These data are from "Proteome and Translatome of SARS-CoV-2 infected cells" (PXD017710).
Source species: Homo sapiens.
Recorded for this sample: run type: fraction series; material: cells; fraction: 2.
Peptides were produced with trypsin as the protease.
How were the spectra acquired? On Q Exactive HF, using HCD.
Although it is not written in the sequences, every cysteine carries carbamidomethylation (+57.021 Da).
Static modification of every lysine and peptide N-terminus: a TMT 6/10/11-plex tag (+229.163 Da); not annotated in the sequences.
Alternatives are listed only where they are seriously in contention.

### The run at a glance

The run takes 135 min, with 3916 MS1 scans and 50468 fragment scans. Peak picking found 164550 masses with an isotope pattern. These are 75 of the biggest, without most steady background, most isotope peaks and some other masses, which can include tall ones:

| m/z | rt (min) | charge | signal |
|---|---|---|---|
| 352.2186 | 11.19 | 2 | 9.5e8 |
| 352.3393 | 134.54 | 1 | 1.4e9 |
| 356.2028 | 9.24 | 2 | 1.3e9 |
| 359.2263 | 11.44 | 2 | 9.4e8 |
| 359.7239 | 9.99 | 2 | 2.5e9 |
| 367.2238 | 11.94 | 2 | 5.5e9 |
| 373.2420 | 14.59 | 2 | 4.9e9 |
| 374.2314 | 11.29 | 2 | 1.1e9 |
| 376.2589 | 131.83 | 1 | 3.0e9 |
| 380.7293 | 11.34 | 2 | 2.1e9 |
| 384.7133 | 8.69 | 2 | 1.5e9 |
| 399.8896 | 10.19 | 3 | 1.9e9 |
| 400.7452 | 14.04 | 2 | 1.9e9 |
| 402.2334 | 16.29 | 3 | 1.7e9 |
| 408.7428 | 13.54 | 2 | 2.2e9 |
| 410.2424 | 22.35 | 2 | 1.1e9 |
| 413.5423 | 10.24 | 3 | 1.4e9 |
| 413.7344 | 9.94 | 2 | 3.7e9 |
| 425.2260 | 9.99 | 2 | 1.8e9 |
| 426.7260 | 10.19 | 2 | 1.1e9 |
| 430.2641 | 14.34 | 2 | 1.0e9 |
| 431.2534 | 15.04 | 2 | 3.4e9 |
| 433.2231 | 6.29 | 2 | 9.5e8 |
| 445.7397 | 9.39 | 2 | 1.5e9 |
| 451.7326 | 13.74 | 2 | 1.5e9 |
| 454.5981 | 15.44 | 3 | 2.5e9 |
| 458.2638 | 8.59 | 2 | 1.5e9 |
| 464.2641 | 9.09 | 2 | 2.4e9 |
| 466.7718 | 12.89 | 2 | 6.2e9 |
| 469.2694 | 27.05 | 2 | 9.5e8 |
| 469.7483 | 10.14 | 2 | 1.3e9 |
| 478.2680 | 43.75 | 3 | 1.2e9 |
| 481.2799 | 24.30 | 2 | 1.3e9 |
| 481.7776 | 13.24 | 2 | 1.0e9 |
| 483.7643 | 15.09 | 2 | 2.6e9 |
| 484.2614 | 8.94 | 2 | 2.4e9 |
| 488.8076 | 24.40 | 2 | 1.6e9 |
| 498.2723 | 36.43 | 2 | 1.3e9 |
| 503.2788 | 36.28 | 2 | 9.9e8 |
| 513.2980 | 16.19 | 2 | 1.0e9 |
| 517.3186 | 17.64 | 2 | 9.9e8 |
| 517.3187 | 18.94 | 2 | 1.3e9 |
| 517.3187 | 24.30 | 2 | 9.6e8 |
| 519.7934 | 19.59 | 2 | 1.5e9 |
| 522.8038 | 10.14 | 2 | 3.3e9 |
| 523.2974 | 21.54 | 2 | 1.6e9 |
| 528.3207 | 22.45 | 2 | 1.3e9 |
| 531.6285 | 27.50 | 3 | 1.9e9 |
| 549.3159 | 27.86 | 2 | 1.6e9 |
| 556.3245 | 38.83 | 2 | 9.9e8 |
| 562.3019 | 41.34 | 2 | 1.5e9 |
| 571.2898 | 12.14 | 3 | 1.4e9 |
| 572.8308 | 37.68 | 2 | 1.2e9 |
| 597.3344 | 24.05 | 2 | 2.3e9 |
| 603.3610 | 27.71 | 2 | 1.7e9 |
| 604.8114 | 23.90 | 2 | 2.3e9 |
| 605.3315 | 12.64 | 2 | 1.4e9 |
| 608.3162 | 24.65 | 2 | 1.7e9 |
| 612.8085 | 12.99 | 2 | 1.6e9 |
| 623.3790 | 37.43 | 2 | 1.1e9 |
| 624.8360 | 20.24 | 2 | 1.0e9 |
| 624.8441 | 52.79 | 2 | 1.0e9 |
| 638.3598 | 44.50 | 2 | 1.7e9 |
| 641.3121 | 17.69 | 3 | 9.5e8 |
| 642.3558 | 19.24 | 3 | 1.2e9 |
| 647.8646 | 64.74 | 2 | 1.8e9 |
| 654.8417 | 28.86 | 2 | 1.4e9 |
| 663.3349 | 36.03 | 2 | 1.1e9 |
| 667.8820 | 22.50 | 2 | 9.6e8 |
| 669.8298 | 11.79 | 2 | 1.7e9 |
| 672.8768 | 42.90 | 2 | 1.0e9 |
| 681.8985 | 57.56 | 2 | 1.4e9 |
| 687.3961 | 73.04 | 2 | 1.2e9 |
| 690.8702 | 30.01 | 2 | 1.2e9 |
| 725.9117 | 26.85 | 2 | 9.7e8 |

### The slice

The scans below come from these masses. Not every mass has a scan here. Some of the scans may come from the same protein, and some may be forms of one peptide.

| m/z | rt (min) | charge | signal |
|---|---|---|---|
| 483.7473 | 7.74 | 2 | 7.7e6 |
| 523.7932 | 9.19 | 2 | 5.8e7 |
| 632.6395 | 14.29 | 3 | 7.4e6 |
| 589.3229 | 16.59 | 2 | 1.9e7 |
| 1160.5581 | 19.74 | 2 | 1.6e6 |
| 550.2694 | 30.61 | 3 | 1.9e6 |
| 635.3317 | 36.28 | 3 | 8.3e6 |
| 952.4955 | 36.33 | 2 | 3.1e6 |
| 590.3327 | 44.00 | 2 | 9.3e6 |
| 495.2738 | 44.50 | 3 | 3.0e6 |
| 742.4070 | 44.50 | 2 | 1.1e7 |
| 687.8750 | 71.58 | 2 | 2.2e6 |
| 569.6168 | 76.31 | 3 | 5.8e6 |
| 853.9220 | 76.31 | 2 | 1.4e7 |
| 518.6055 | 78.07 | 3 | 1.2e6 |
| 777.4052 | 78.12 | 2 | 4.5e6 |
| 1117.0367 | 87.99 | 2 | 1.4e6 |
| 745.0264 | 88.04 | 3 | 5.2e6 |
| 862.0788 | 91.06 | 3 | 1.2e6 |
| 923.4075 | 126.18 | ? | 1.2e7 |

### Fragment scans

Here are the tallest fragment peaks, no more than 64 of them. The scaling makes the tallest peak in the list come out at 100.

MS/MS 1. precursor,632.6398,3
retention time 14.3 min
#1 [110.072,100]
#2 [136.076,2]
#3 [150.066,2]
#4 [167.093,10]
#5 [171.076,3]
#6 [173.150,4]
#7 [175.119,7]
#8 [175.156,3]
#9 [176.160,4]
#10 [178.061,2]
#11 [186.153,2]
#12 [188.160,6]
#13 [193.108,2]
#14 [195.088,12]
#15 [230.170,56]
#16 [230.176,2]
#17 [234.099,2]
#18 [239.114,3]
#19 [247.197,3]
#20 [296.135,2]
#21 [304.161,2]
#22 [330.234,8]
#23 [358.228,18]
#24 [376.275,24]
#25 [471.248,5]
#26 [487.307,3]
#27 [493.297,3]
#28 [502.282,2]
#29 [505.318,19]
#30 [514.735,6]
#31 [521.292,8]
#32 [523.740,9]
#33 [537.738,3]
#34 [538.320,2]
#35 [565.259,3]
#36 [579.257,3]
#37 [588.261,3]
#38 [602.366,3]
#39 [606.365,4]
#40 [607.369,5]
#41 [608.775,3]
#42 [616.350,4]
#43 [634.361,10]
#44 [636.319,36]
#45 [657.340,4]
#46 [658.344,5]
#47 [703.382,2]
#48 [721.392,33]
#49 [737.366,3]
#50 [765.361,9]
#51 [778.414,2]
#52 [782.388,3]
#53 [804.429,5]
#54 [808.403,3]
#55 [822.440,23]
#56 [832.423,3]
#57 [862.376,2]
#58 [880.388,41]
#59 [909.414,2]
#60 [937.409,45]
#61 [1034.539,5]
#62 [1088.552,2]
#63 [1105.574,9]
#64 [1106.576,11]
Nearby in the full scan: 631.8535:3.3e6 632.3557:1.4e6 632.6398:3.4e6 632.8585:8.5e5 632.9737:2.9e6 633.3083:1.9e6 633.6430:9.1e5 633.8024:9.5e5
Sequence: QYDEDGHTSEEK (99%)
Peak annotations: 376.28 -> y1, 505.32 -> y2, 634.36 -> y3, 721.39 -> y4, 822.44 -> y5, 358.23 -> b1, 521.29 -> b2, 636.32 -> b3, 765.36 -> b4, 880.39 -> b5, 937.41 -> b6, 537.74 -> b7^2+, 588.26 -> b8^2+, 487.31 -> y2-18, 616.35 -> y3-18, 703.38 -> y4-18, 804.43 -> y5-18, 471.25 -> y6-18^2+, 862.38 -> b5-18, 579.26 -> b8-18^2+, 330.23 -> a1, 493.30 -> a2, 737.37 -> a4, 909.41 -> a6, 167.09 -> GH-28 internal, 195.09 -> GH internal, 239.11 -> HT internal, 296.14 -> GHT internal, 110.07 -> imm(H), 136.08 -> imm(Y), 230.17 -> tag ion

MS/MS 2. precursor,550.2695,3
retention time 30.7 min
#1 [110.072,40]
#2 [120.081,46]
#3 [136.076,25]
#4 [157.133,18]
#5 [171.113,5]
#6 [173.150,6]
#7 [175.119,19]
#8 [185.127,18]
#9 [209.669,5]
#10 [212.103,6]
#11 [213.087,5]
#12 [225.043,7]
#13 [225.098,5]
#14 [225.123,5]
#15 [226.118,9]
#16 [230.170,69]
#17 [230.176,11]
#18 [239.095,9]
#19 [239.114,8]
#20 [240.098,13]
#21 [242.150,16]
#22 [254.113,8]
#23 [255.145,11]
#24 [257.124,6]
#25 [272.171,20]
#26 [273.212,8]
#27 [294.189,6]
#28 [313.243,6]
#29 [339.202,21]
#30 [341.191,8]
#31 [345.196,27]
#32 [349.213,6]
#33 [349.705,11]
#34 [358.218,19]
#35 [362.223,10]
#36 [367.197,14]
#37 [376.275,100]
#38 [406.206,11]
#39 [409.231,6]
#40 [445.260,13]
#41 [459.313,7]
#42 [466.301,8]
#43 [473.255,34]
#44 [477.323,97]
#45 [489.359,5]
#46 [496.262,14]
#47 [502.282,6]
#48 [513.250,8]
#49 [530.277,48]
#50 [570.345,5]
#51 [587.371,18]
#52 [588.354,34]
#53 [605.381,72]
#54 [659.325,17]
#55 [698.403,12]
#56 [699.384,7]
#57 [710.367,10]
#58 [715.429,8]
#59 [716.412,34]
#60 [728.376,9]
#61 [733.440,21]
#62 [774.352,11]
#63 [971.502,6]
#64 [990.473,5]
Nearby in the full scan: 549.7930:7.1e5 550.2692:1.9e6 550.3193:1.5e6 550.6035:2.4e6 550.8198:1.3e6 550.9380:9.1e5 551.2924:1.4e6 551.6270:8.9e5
Sequence: DQGPTFDYSHPR (99%)
Peak annotations: 175.12 -> y1, 272.17 -> y2, 409.23 -> y3, 496.26 -> y4, 659.33 -> y5, 774.35 -> y6, 345.20 -> b1, 473.26 -> b2, 530.28 -> b3, 728.38 -> b5, 990.47 -> b7, 255.15 -> y2-17, 513.25 -> b3-17, 710.37 -> b5-18, 445.26 -> a2, 502.28 -> a3, 110.07 -> imm(H), 120.08 -> imm(F), 136.08 -> imm(Y), 230.17 -> tag ion

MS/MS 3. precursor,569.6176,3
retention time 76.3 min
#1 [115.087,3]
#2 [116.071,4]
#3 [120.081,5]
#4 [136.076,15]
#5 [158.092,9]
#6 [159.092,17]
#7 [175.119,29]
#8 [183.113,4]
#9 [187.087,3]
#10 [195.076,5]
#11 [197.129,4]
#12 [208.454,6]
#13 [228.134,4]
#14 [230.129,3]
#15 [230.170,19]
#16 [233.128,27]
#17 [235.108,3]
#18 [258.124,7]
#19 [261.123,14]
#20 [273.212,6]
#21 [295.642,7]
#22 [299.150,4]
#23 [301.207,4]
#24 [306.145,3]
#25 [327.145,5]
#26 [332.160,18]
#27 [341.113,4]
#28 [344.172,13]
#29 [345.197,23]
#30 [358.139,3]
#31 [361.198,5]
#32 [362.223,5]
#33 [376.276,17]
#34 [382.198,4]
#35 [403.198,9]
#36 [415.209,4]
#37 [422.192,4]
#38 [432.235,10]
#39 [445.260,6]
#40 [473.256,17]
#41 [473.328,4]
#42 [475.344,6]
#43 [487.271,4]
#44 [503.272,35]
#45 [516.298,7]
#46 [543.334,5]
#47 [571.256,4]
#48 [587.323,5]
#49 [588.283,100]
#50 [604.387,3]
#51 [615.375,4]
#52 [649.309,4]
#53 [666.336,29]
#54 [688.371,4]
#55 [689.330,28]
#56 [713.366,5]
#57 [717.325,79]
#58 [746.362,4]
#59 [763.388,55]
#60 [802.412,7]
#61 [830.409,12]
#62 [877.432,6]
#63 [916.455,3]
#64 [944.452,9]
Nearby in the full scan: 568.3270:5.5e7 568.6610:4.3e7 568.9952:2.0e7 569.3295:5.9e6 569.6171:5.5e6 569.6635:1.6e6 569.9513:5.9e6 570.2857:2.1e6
Sequence: DQDELNPYAAWR (99%)
Peak annotations: 175.12 -> y1, 361.20 -> y2, 432.24 -> y3, 503.27 -> y4, 666.34 -> y5, 763.39 -> y6, 382.20 -> y6^2+, 877.43 -> y7, 345.20 -> b1, 473.26 -> b2, 588.28 -> b3, 717.33 -> b4, 830.41 -> b5, 944.45 -> b6, 158.09 -> y1-17, 344.17 -> y2-17, 415.21 -> y3-17, 649.31 -> y5-17, 746.36 -> y6-17, 571.26 -> b3-17, 445.26 -> a2, 689.33 -> a4, 802.41 -> a5, 916.46 -> a6, 228.13 -> LN internal, 230.13 -> AW-28 internal, 233.13 -> PY-28 internal, 235.11 -> YA internal, 258.12 -> AW internal, 261.12 -> PY internal, 306.15 -> YAA internal, 332.16 -> PYA internal, 403.20 -> PYAA internal, 136.08 -> imm(Y), 159.09 -> imm(W), 230.17 -> tag ion

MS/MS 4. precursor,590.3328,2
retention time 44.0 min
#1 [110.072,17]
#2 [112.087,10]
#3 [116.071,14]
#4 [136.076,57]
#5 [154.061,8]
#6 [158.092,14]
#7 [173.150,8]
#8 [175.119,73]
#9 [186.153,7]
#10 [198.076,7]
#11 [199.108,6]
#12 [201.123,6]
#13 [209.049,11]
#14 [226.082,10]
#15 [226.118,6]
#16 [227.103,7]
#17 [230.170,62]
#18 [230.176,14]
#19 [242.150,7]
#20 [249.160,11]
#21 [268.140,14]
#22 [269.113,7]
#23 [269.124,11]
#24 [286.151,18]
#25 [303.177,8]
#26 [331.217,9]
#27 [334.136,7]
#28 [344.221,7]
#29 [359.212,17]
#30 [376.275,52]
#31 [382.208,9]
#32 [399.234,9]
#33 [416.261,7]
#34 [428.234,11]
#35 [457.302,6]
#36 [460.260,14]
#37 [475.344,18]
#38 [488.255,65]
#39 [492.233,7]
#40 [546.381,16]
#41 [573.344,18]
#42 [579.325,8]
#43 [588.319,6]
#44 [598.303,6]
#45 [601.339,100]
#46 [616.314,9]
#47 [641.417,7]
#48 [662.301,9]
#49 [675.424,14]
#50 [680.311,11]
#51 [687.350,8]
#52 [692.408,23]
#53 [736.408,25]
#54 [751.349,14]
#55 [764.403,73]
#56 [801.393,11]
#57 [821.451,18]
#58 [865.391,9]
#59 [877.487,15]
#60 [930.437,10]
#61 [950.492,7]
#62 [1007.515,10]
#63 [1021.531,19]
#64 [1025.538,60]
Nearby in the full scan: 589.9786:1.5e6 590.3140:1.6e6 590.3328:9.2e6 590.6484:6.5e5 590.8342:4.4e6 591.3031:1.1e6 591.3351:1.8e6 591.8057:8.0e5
Sequence: EELYLQR (99%)
Peak annotations: 175.12 -> y1, 303.18 -> y2, 416.26 -> y3, 579.33 -> y4, 692.41 -> y5, 821.45 -> y6, 359.21 -> b1, 488.26 -> b2, 601.34 -> b3, 764.40 -> b4, 877.49 -> b5, 158.09 -> y1-17, 286.15 -> y2-17, 399.23 -> y3-17, 331.22 -> a1, 460.26 -> a2, 573.34 -> a3, 736.41 -> a4, 242.15 -> LQ internal, 112.09 -> imm(R-17), 136.08 -> imm(Y), 230.17 -> tag ion
Likely co-fragmented peptide: M[Oxidation]DSTANEVEAVK (3+, m/z 589.98): 376.28 -> y1, 475.34 -> y2, 492.23 -> b2, 546.38 -> y3, 675.42 -> y4, 680.31 -> b4, 751.35 -> b5, 865.39 -> b6

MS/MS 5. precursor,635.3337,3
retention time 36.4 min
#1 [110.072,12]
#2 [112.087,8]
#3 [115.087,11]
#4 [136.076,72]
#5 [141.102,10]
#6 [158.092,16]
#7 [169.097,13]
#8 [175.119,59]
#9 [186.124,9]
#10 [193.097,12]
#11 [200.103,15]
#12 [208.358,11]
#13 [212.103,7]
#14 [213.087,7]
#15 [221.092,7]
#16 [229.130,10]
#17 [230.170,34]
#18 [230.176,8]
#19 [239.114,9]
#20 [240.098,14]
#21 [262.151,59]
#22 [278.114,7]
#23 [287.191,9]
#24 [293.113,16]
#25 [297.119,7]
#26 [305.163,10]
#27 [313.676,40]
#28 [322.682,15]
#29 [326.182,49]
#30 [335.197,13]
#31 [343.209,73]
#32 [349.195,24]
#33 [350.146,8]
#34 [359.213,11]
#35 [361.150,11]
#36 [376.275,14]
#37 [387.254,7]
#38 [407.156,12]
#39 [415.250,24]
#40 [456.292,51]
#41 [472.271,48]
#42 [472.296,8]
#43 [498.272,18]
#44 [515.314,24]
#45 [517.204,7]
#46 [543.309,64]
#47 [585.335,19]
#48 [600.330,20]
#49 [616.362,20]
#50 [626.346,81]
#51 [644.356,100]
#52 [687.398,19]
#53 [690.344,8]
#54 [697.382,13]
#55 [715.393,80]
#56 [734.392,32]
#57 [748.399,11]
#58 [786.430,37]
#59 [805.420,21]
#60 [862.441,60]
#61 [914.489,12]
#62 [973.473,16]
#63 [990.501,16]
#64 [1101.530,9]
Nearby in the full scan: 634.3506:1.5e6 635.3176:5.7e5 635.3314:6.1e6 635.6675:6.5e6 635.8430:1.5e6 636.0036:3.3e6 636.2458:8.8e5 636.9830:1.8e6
Sequence: GQGATAAQQGGYEIPAR (99%)
Peak annotations: 175.12 -> y1, 343.21 -> y3, 456.29 -> y4, 585.34 -> y5, 748.40 -> y6, 805.42 -> y7, 862.44 -> y8, 990.50 -> y9, 287.19 -> b1, 415.25 -> b2, 472.27 -> b3, 543.31 -> b4, 644.36 -> b5, 715.39 -> b6, 786.43 -> b7, 914.49 -> b8, 158.09 -> y1-17, 229.13 -> y2-17, 326.18 -> y3-17, 973.47 -> y9-17, 1101.53 -> y10-17, 626.35 -> b5-18, 697.38 -> b6-18, 387.25 -> a2, 515.31 -> a4, 616.36 -> a5, 687.40 -> a6, 141.10 -> PA-28 internal, 169.10 -> PA internal, 193.10 -> GY-28 internal, 200.10 -> AQ internal, 221.09 -> GY internal, 278.11 -> GGY internal, 293.11 -> YE internal, 407.16 -> GGYE internal, 112.09 -> imm(R-17), 136.08 -> imm(Y), 230.17 -> tag ion

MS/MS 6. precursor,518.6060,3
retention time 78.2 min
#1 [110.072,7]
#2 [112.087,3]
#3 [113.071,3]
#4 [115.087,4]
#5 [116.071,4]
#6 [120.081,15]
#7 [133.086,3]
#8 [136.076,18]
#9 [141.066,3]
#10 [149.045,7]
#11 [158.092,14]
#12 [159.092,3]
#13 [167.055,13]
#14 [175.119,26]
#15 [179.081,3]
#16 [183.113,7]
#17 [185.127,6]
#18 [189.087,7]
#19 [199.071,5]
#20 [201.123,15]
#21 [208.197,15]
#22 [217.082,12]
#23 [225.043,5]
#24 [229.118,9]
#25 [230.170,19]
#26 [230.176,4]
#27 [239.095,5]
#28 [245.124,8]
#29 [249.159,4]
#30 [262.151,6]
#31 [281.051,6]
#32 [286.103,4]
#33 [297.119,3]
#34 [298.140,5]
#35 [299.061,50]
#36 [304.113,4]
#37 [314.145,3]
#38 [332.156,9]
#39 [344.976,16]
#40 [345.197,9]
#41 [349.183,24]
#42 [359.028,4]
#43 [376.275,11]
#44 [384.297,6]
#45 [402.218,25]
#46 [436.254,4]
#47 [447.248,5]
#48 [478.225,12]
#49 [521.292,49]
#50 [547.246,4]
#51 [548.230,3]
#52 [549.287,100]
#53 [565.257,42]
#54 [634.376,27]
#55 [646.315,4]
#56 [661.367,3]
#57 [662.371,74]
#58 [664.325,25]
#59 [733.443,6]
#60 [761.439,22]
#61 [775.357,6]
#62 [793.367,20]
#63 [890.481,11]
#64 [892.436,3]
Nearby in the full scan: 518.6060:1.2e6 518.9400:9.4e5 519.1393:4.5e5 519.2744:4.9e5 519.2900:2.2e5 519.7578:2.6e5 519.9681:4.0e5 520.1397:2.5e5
Sequence: DGFLVEVSESSR (99%)
Peak annotations: 175.12 -> y1, 262.15 -> y2, 349.18 -> y3, 478.23 -> y4, 565.26 -> y5, 664.33 -> y6, 793.37 -> y7, 892.44 -> y8, 345.20 -> b1, 402.22 -> b2, 549.29 -> b3, 662.37 -> b4, 761.44 -> b5, 890.48 -> b6, 158.09 -> y1-17, 245.12 -> y2-17, 332.16 -> y3-17, 547.25 -> y5-18, 548.23 -> y5-17, 646.32 -> y6-18, 775.36 -> y7-18, 521.29 -> a3, 634.38 -> a4, 733.44 -> a5, 189.09 -> SE-28 internal, 199.07 -> SE-18 internal, 201.12 -> VE-28 internal, 217.08 -> SE internal, 229.12 -> VE internal, 286.10 -> SES-18 internal, 304.11 -> SES internal, 112.09 -> imm(R-17), 120.08 -> imm(F), 230.17 -> tag ion

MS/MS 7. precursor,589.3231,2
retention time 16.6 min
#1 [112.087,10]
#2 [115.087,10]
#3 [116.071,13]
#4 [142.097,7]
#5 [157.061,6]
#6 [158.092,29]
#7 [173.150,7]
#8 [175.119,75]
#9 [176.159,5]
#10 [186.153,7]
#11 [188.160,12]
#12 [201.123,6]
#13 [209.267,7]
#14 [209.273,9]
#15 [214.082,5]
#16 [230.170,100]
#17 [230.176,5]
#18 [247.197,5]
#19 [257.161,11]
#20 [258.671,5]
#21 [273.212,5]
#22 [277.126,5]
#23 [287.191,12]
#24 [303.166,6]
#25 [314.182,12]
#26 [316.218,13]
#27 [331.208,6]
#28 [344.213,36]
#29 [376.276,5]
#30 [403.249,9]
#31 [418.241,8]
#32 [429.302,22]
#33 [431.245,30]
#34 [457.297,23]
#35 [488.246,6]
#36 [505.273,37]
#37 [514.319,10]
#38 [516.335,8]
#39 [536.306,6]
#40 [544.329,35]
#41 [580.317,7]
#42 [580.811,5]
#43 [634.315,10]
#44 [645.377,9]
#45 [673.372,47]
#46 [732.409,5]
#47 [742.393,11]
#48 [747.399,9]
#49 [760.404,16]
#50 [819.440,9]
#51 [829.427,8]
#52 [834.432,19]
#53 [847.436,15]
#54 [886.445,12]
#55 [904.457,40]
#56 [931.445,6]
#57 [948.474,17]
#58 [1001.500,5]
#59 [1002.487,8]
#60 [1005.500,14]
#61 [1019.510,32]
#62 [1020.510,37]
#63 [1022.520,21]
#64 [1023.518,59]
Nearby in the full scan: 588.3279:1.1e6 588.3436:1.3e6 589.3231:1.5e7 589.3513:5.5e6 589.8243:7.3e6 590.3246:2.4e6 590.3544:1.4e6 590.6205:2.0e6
Sequence: NSLESSGVR (99%)
Peak annotations: 175.12 -> y1, 331.21 -> y3, 418.24 -> y4, 505.27 -> y5, 634.32 -> y6, 747.40 -> y7, 834.43 -> y8, 344.21 -> b1, 431.25 -> b2, 544.33 -> b3, 673.37 -> b4, 760.40 -> b5, 847.44 -> b6, 904.46 -> b7, 158.09 -> y1-17, 257.16 -> y2-17, 314.18 -> y3-17, 488.25 -> y5-17, 742.39 -> b5-18, 829.43 -> b6-18, 886.45 -> b7-18, 316.22 -> a1, 403.25 -> a2, 516.34 -> a3, 645.38 -> a4, 732.41 -> a5, 819.44 -> a6, 580.32 -> parent-18^2+, 580.81 -> parent-17^2+, 201.12 -> SL internal, 112.09 -> imm(R-17), 230.17 -> tag ion

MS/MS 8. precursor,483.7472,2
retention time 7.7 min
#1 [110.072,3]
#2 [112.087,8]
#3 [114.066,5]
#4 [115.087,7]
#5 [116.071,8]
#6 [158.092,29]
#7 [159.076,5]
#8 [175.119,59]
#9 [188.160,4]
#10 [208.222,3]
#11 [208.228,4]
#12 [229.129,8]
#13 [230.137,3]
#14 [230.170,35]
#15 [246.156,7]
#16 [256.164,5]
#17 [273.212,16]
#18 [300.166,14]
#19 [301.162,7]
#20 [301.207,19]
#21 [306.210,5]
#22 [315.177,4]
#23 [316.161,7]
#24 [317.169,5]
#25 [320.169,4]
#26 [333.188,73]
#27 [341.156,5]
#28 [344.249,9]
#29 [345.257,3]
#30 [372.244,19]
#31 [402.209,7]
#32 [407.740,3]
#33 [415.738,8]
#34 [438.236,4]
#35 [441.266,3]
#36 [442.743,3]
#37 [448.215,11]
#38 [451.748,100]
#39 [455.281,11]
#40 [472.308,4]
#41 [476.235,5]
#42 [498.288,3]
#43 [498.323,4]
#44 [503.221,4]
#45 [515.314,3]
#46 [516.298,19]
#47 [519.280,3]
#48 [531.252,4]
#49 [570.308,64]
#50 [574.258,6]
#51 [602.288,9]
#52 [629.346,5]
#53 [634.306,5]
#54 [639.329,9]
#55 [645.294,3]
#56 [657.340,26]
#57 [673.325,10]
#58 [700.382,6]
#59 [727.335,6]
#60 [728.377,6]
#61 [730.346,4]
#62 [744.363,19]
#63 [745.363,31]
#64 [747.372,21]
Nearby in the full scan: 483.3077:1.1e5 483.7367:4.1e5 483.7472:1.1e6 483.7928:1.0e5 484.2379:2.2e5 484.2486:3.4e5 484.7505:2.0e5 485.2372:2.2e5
Sequence: AAM[Oxidation]DSAR (99%)
Peak annotations: 175.12 -> y1, 246.16 -> y2, 333.19 -> y3, 448.22 -> y4, 301.21 -> b1, 372.24 -> b2, 519.28 -> b3, 634.31 -> b4, 158.09 -> y1-17, 229.13 -> y2-17, 315.18 -> y3-18, 316.16 -> y3-17, 531.25 -> y5-64, 602.29 -> y6-64, 455.28 -> b3-64, 570.31 -> b4-64, 657.34 -> b5-64, 728.38 -> b6-64, 273.21 -> a1, 344.25 -> a2, 451.75 -> parent-64^2+, 112.09 -> imm(R-17), 230.17 -> tag ion

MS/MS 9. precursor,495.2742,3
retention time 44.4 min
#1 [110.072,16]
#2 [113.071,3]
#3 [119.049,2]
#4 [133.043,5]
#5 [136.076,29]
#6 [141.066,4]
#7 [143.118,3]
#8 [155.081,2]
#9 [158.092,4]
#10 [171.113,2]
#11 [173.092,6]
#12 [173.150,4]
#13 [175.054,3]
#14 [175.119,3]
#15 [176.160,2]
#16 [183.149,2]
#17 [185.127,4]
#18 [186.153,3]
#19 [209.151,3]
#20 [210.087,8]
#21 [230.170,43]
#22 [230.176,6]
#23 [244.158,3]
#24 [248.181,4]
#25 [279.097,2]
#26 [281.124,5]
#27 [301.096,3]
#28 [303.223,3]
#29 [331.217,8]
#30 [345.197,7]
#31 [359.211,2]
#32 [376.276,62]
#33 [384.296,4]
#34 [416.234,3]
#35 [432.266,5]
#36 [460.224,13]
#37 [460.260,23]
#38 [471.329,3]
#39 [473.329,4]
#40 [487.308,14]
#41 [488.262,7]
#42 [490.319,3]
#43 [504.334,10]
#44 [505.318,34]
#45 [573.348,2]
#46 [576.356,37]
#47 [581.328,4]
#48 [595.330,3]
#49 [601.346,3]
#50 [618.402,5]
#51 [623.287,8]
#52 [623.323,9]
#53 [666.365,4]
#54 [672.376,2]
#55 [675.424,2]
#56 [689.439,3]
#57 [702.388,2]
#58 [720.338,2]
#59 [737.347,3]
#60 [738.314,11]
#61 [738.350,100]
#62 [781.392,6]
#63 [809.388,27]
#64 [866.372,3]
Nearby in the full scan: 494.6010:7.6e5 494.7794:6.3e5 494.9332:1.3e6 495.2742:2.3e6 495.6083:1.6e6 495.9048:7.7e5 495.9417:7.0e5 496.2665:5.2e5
Sequence: TEYDAVAEK (99%)
Peak annotations: 376.28 -> y1, 505.32 -> y2, 576.36 -> y3, 675.42 -> y4, 331.22 -> b1, 460.26 -> b2, 623.32 -> b3, 738.35 -> b4, 809.39 -> b5, 487.31 -> y2-18, 244.16 -> y2-18^2+, 720.34 -> b4-18, 303.22 -> a1, 432.27 -> a2, 595.33 -> a3, 781.39 -> a5, 143.12 -> AV-28 internal, 171.11 -> AV internal, 279.10 -> YD internal, 136.08 -> imm(Y), 230.17 -> tag ion

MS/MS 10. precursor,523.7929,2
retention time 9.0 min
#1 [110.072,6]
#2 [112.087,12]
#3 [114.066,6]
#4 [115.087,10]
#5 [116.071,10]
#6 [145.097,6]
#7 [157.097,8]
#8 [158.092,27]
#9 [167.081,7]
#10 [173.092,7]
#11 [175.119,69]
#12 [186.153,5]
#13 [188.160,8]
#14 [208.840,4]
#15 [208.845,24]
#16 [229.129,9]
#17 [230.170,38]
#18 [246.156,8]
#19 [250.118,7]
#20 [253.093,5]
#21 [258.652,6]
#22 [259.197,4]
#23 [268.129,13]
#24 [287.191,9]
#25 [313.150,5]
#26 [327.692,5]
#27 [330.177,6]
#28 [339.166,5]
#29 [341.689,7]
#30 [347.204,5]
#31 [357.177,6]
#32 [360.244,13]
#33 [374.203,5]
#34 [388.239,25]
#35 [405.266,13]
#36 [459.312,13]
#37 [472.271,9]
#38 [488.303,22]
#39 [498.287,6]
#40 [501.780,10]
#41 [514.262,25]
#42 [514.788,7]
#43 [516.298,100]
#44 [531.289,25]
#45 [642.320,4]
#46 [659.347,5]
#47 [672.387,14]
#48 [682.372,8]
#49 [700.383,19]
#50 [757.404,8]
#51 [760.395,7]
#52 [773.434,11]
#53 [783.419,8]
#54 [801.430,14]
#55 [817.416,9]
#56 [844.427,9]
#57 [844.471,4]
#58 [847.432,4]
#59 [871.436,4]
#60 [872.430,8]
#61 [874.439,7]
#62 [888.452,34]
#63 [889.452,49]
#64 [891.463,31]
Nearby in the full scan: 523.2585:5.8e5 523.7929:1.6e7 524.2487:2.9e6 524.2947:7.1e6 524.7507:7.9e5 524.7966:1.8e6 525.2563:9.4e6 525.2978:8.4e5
Sequence: GTQPSTAR (99%)
Peak annotations: 175.12 -> y1, 246.16 -> y2, 347.20 -> y3, 531.29 -> y5, 659.35 -> y6, 330.18 -> y6^2+, 760.40 -> y7, 287.19 -> b1, 388.24 -> b2, 516.30 -> b3, 700.38 -> b5, 801.43 -> b6, 158.09 -> y1-17, 229.13 -> y2-17, 514.26 -> y5-17, 642.32 -> y6-17, 498.29 -> b3-18, 682.37 -> b5-18, 783.42 -> b6-18, 259.20 -> a1, 360.24 -> a2, 488.30 -> a3, 672.39 -> a5, 773.43 -> a6, 514.79 -> parent-18^2+, 145.10 -> TA-28 internal, 173.09 -> TA internal, 313.15 -> QPS internal, 357.18 -> PSTA internal, 112.09 -> imm(R-17), 230.17 -> tag ion

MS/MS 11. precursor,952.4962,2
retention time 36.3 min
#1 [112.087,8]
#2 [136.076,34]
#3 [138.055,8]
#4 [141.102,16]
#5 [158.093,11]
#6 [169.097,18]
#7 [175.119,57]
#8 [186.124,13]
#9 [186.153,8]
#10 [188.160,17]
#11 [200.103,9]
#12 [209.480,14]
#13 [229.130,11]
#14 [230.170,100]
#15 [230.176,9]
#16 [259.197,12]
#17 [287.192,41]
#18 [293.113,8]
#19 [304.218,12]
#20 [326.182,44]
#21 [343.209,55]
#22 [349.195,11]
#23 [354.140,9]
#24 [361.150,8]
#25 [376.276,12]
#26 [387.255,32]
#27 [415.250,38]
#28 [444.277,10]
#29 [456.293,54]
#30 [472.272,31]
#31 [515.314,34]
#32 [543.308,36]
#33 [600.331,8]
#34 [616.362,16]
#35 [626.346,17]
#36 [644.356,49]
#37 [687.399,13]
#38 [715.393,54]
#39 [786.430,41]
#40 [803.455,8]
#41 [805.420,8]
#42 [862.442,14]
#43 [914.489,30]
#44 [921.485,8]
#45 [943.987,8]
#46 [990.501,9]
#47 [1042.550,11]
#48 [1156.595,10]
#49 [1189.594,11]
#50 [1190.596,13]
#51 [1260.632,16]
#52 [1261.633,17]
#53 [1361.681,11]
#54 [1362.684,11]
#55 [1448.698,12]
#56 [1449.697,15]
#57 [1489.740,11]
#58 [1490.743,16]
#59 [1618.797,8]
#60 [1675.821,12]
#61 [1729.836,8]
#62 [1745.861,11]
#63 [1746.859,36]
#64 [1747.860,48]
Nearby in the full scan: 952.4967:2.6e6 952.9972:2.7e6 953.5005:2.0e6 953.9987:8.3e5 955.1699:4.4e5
The same neutral mass as scan 5, in a different charge state and at about the same time. Recurring here: scan 5's b7, b8, y1, y3, y4, y7, y8 and y9.
Sequence: GQGATAAQQGGYEIPAR (99%)
Peak annotations: 175.12 -> y1, 343.21 -> y3, 456.29 -> y4, 805.42 -> y7, 862.44 -> y8, 990.50 -> y9, 1189.59 -> y11, 1260.63 -> y12, 1361.68 -> y13, 1489.74 -> y15, 287.19 -> b1, 415.25 -> b2, 472.27 -> b3, 543.31 -> b4, 644.36 -> b5, 715.39 -> b6, 786.43 -> b7, 914.49 -> b8, 1042.55 -> b9, 1156.60 -> b11, 1448.70 -> b13, 158.09 -> y1-17, 229.13 -> y2-17, 326.18 -> y3-17, 626.35 -> b5-18, 259.20 -> a1, 387.26 -> a2, 444.28 -> a3, 515.31 -> a4, 616.36 -> a5, 687.40 -> a6, 943.99 -> parent-17^2+, 141.10 -> PA-28 internal, 169.10 -> PA internal, 200.10 -> AQ internal, 293.11 -> YE internal, 112.09 -> imm(R-17), 136.08 -> imm(Y), 230.17 -> tag ion, 1190.60 -> y11 isotope, 1261.63 -> y12 isotope, 1362.68 -> y13 isotope, 1449.70 -> b13 isotope, 1490.74 -> y15 isotope

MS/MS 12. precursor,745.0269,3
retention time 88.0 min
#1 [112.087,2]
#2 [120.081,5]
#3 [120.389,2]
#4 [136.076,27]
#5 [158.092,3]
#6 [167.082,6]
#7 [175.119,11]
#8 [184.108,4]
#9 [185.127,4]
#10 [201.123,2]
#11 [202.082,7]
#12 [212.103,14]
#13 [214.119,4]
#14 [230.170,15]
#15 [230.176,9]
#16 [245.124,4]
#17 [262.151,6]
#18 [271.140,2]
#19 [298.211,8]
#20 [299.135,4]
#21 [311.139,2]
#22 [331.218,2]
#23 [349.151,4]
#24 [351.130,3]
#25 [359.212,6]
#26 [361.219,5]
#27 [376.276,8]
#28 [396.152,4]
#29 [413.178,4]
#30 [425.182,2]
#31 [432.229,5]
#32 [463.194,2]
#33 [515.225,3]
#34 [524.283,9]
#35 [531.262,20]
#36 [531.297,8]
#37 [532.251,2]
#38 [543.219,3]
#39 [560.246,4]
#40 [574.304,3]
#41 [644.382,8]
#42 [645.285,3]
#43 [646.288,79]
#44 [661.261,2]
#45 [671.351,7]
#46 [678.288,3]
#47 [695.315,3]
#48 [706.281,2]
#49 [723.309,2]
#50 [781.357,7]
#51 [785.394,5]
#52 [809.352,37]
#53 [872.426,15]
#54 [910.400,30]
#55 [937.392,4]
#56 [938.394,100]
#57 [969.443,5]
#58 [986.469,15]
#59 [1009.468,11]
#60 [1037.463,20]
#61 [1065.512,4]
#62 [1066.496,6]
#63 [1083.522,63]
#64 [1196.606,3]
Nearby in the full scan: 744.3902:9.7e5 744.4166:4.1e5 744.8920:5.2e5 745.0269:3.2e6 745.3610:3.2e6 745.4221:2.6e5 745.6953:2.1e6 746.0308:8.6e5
Sequence: EGDDYEVIPNSNFYVSR (99%)
Peak annotations: 175.12 -> y1, 262.15 -> y2, 361.22 -> y3, 524.28 -> y4, 671.35 -> y5, 785.39 -> y6, 872.43 -> y7, 986.47 -> y8, 1083.52 -> y9, 1196.61 -> y10, 359.21 -> b1, 531.26 -> b3, 646.29 -> b4, 809.35 -> b5, 938.39 -> b6, 1037.46 -> b7, 158.09 -> y1-17, 245.12 -> y2-17, 969.44 -> y8-17, 1065.51 -> y9-18, 1066.50 -> y9-17, 331.22 -> a1, 781.36 -> a5, 910.40 -> a6, 1009.47 -> a7, 184.11 -> PN-28 internal, 202.08 -> NS internal, 212.10 -> PN internal, 299.14 -> PNS internal, 311.14 -> FY internal, 349.15 -> SNF internal, 413.18 -> PNSN internal, 425.18 -> NFY internal, 463.19 -> NSNF internal, 560.25 -> PNSNF internal, 723.31 -> PNSNFY internal, 112.09 -> imm(R-17), 120.08 -> imm(F), 136.08 -> imm(Y), 230.17 -> tag ion

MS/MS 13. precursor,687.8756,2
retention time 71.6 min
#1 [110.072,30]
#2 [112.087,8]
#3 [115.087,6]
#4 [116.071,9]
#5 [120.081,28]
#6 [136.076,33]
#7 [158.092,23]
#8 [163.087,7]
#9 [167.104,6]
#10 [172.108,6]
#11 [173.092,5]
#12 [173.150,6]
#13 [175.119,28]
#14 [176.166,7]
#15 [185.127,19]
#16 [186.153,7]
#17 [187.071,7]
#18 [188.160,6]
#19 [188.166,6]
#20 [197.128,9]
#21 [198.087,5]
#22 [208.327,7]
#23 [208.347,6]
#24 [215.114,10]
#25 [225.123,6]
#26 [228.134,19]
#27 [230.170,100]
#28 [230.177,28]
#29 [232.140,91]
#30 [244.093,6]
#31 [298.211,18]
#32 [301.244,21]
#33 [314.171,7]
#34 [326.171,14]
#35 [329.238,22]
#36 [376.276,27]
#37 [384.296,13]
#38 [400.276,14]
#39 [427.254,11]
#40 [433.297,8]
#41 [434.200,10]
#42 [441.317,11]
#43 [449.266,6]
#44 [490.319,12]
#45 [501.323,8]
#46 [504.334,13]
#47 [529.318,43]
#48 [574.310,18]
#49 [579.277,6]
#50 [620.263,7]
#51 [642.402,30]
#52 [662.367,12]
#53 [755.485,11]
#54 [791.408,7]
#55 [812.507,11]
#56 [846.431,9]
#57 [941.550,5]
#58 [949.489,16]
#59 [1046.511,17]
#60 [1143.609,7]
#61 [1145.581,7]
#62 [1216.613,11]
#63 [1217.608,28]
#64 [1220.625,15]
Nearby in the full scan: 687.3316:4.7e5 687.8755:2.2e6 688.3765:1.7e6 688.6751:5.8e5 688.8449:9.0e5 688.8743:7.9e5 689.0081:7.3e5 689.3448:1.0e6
Sequence: VAELLGESDGR (99%)
Peak annotations: 175.12 -> y1, 232.14 -> y2, 434.20 -> y4, 620.26 -> y6, 846.43 -> y8, 1046.51 -> y10, 329.24 -> b1, 400.28 -> b2, 529.32 -> b3, 642.40 -> b4, 755.49 -> b5, 812.51 -> b6, 941.55 -> b7, 1143.61 -> b9, 158.09 -> y1-17, 215.11 -> y2-17, 301.24 -> a1, 501.32 -> a3, 314.17 -> AEL internal, 427.25 -> AELL internal, 112.09 -> imm(R-17), 230.17 -> tag ion

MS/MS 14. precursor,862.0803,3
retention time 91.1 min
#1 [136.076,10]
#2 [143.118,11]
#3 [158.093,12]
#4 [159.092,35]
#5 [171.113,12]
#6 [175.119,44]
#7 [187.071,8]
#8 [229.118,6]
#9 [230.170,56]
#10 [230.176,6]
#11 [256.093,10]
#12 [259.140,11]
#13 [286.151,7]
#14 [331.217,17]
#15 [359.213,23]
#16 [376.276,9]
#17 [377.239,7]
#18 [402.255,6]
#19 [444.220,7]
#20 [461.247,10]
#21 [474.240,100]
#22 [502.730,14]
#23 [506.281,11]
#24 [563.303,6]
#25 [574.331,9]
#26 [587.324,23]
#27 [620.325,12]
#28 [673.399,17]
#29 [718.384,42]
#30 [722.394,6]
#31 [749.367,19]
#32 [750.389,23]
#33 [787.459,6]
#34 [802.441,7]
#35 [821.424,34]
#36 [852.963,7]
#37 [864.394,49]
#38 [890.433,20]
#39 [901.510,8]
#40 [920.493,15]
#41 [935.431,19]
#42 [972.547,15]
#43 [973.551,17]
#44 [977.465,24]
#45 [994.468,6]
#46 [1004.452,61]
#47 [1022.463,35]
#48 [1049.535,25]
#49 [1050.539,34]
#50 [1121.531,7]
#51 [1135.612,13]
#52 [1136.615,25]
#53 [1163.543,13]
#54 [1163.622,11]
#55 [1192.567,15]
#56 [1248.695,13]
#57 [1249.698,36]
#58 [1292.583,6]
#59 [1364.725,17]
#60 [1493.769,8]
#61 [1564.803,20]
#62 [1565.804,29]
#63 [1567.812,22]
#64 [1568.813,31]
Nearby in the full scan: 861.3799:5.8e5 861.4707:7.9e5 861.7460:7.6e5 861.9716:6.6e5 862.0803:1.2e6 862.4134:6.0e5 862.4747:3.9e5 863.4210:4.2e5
Sequence: FEGGEDASVAVEWSGDGSGTLQR picked at isotope +1 (99%)
Peak annotations: 175.12 -> y1, 574.33 -> y5, 718.38 -> y7, 890.43 -> y9, 977.47 -> y10, 1163.54 -> y11, 1292.58 -> y12, 377.24 -> b1, 506.28 -> b2, 563.30 -> b3, 620.33 -> b4, 749.37 -> b5, 864.39 -> b6, 935.43 -> b7, 1022.46 -> b8, 1121.53 -> b9, 1192.57 -> b10, 158.09 -> y1-17, 286.15 -> y2-17, 1004.45 -> b8-18, 994.47 -> a8, 159.09 -> imm(W), 230.17 -> tag ion

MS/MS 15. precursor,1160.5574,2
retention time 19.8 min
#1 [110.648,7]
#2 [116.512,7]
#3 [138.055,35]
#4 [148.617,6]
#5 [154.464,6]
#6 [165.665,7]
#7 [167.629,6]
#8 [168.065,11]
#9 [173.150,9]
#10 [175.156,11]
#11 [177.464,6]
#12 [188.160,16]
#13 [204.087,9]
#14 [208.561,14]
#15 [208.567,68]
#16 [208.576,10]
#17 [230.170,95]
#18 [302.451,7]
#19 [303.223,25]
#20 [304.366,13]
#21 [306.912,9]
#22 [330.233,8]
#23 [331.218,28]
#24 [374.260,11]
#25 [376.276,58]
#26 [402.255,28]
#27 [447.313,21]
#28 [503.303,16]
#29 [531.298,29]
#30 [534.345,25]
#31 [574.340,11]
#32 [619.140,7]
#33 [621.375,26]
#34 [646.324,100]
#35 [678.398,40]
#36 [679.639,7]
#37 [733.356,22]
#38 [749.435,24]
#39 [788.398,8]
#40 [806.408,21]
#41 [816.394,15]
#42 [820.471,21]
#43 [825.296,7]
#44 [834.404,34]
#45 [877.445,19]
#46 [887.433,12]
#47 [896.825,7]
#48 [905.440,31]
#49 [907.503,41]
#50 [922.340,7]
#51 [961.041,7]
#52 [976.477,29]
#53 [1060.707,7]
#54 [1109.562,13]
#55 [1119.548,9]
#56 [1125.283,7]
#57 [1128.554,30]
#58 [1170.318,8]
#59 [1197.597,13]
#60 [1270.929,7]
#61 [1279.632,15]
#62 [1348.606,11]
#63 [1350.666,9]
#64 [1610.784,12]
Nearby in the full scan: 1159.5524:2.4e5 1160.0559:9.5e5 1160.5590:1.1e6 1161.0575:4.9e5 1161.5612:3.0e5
Sequence: TAEDSTAAM[Oxidation]SSDSAAGSSAK picked at isotope +1 (99%)
Peak annotations: 376.28 -> y1, 447.31 -> y2, 534.35 -> y3, 621.38 -> y4, 678.40 -> y5, 749.44 -> y6, 820.47 -> y7, 907.50 -> y8, 1109.56 -> y10, 331.22 -> b1, 402.26 -> b2, 531.30 -> b3, 646.32 -> b4, 733.36 -> b5, 834.40 -> b6, 905.44 -> b7, 976.48 -> b8, 1279.63 -> y12-64, 1350.67 -> y13-64, 816.39 -> b6-18, 887.43 -> b7-18, 1348.61 -> b12-64, 303.22 -> a1, 374.26 -> a2, 503.30 -> a3, 806.41 -> a6, 877.45 -> a7, 230.17 -> tag ion

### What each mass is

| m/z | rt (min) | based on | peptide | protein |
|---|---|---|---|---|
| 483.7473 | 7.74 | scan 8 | AAM[Oxidation]DSAR | ECPAS |
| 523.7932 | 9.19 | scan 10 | GTQPSTAR | SMC4 |
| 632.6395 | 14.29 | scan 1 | QYDEDGHTSEEK | KLC4 |
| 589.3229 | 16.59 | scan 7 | NSLESSGVR | ECPAS |
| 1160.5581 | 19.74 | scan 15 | TAEDSTAAM[Oxidation]SSDSAAGSSAK picked at isotope +1 | RBM47 |
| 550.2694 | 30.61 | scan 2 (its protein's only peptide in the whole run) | DQGPTFDYSHPR | B4GALT3 (rests on one peptide) |
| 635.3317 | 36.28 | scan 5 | GQGATAAQQGGYEIPAR | KLC4 |
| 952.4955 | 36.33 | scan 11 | GQGATAAQQGGYEIPAR | KLC4 |
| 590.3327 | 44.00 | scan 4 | EELYLQR | SMC4 |
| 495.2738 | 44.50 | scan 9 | TEYDAVAEK | SMC4 |
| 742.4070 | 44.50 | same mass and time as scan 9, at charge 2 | TEYDAVAEK | SMC4 |
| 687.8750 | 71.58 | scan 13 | VAELLGESDGR | KLC4 |
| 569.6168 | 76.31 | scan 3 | DQDELNPYAAWR | TIMM44 |
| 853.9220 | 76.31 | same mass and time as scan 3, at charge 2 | DQDELNPYAAWR | TIMM44 |
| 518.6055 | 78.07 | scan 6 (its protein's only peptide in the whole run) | DGFLVEVSESSR | ABR (or a close relative) (rests on one peptide) |
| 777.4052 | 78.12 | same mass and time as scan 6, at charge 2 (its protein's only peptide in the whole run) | DGFLVEVSESSR | ABR (or a close relative) (rests on one peptide) |
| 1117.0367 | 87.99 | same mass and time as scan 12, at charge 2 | EGDDYEVIPNSNFYVSR | SMC4 |
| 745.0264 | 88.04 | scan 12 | EGDDYEVIPNSNFYVSR | SMC4 |
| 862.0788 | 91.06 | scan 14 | FEGGEDASVAVEWSGDGSGTLQR picked at isotope +1 | KLC4 |
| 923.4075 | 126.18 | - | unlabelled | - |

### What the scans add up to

- Scans 1, 5, 11, 13 and 14: 4 peptides of Kinesin light chain 4 (KLC4, Q9NSK0). These scans cover residues 155-166, 194-210, 506-516 and 529-551 of its 619 residues.
- Scans 4, 9, 10 and 12: 4 peptides of Structural maintenance of chromosomes protein 4 (SMC4, Q9NTJ3). These scans cover residues 5-12, 171-187, 868-876 and 1100-1106 of its 1288 residues.
- Scans 7 and 8: 2 peptides of Proteasome adapter and scaffold protein ECM29 (ECPAS, Q5VYK3). These scans cover residues 1325-1331 and 1665-1673 of its 1845 residues.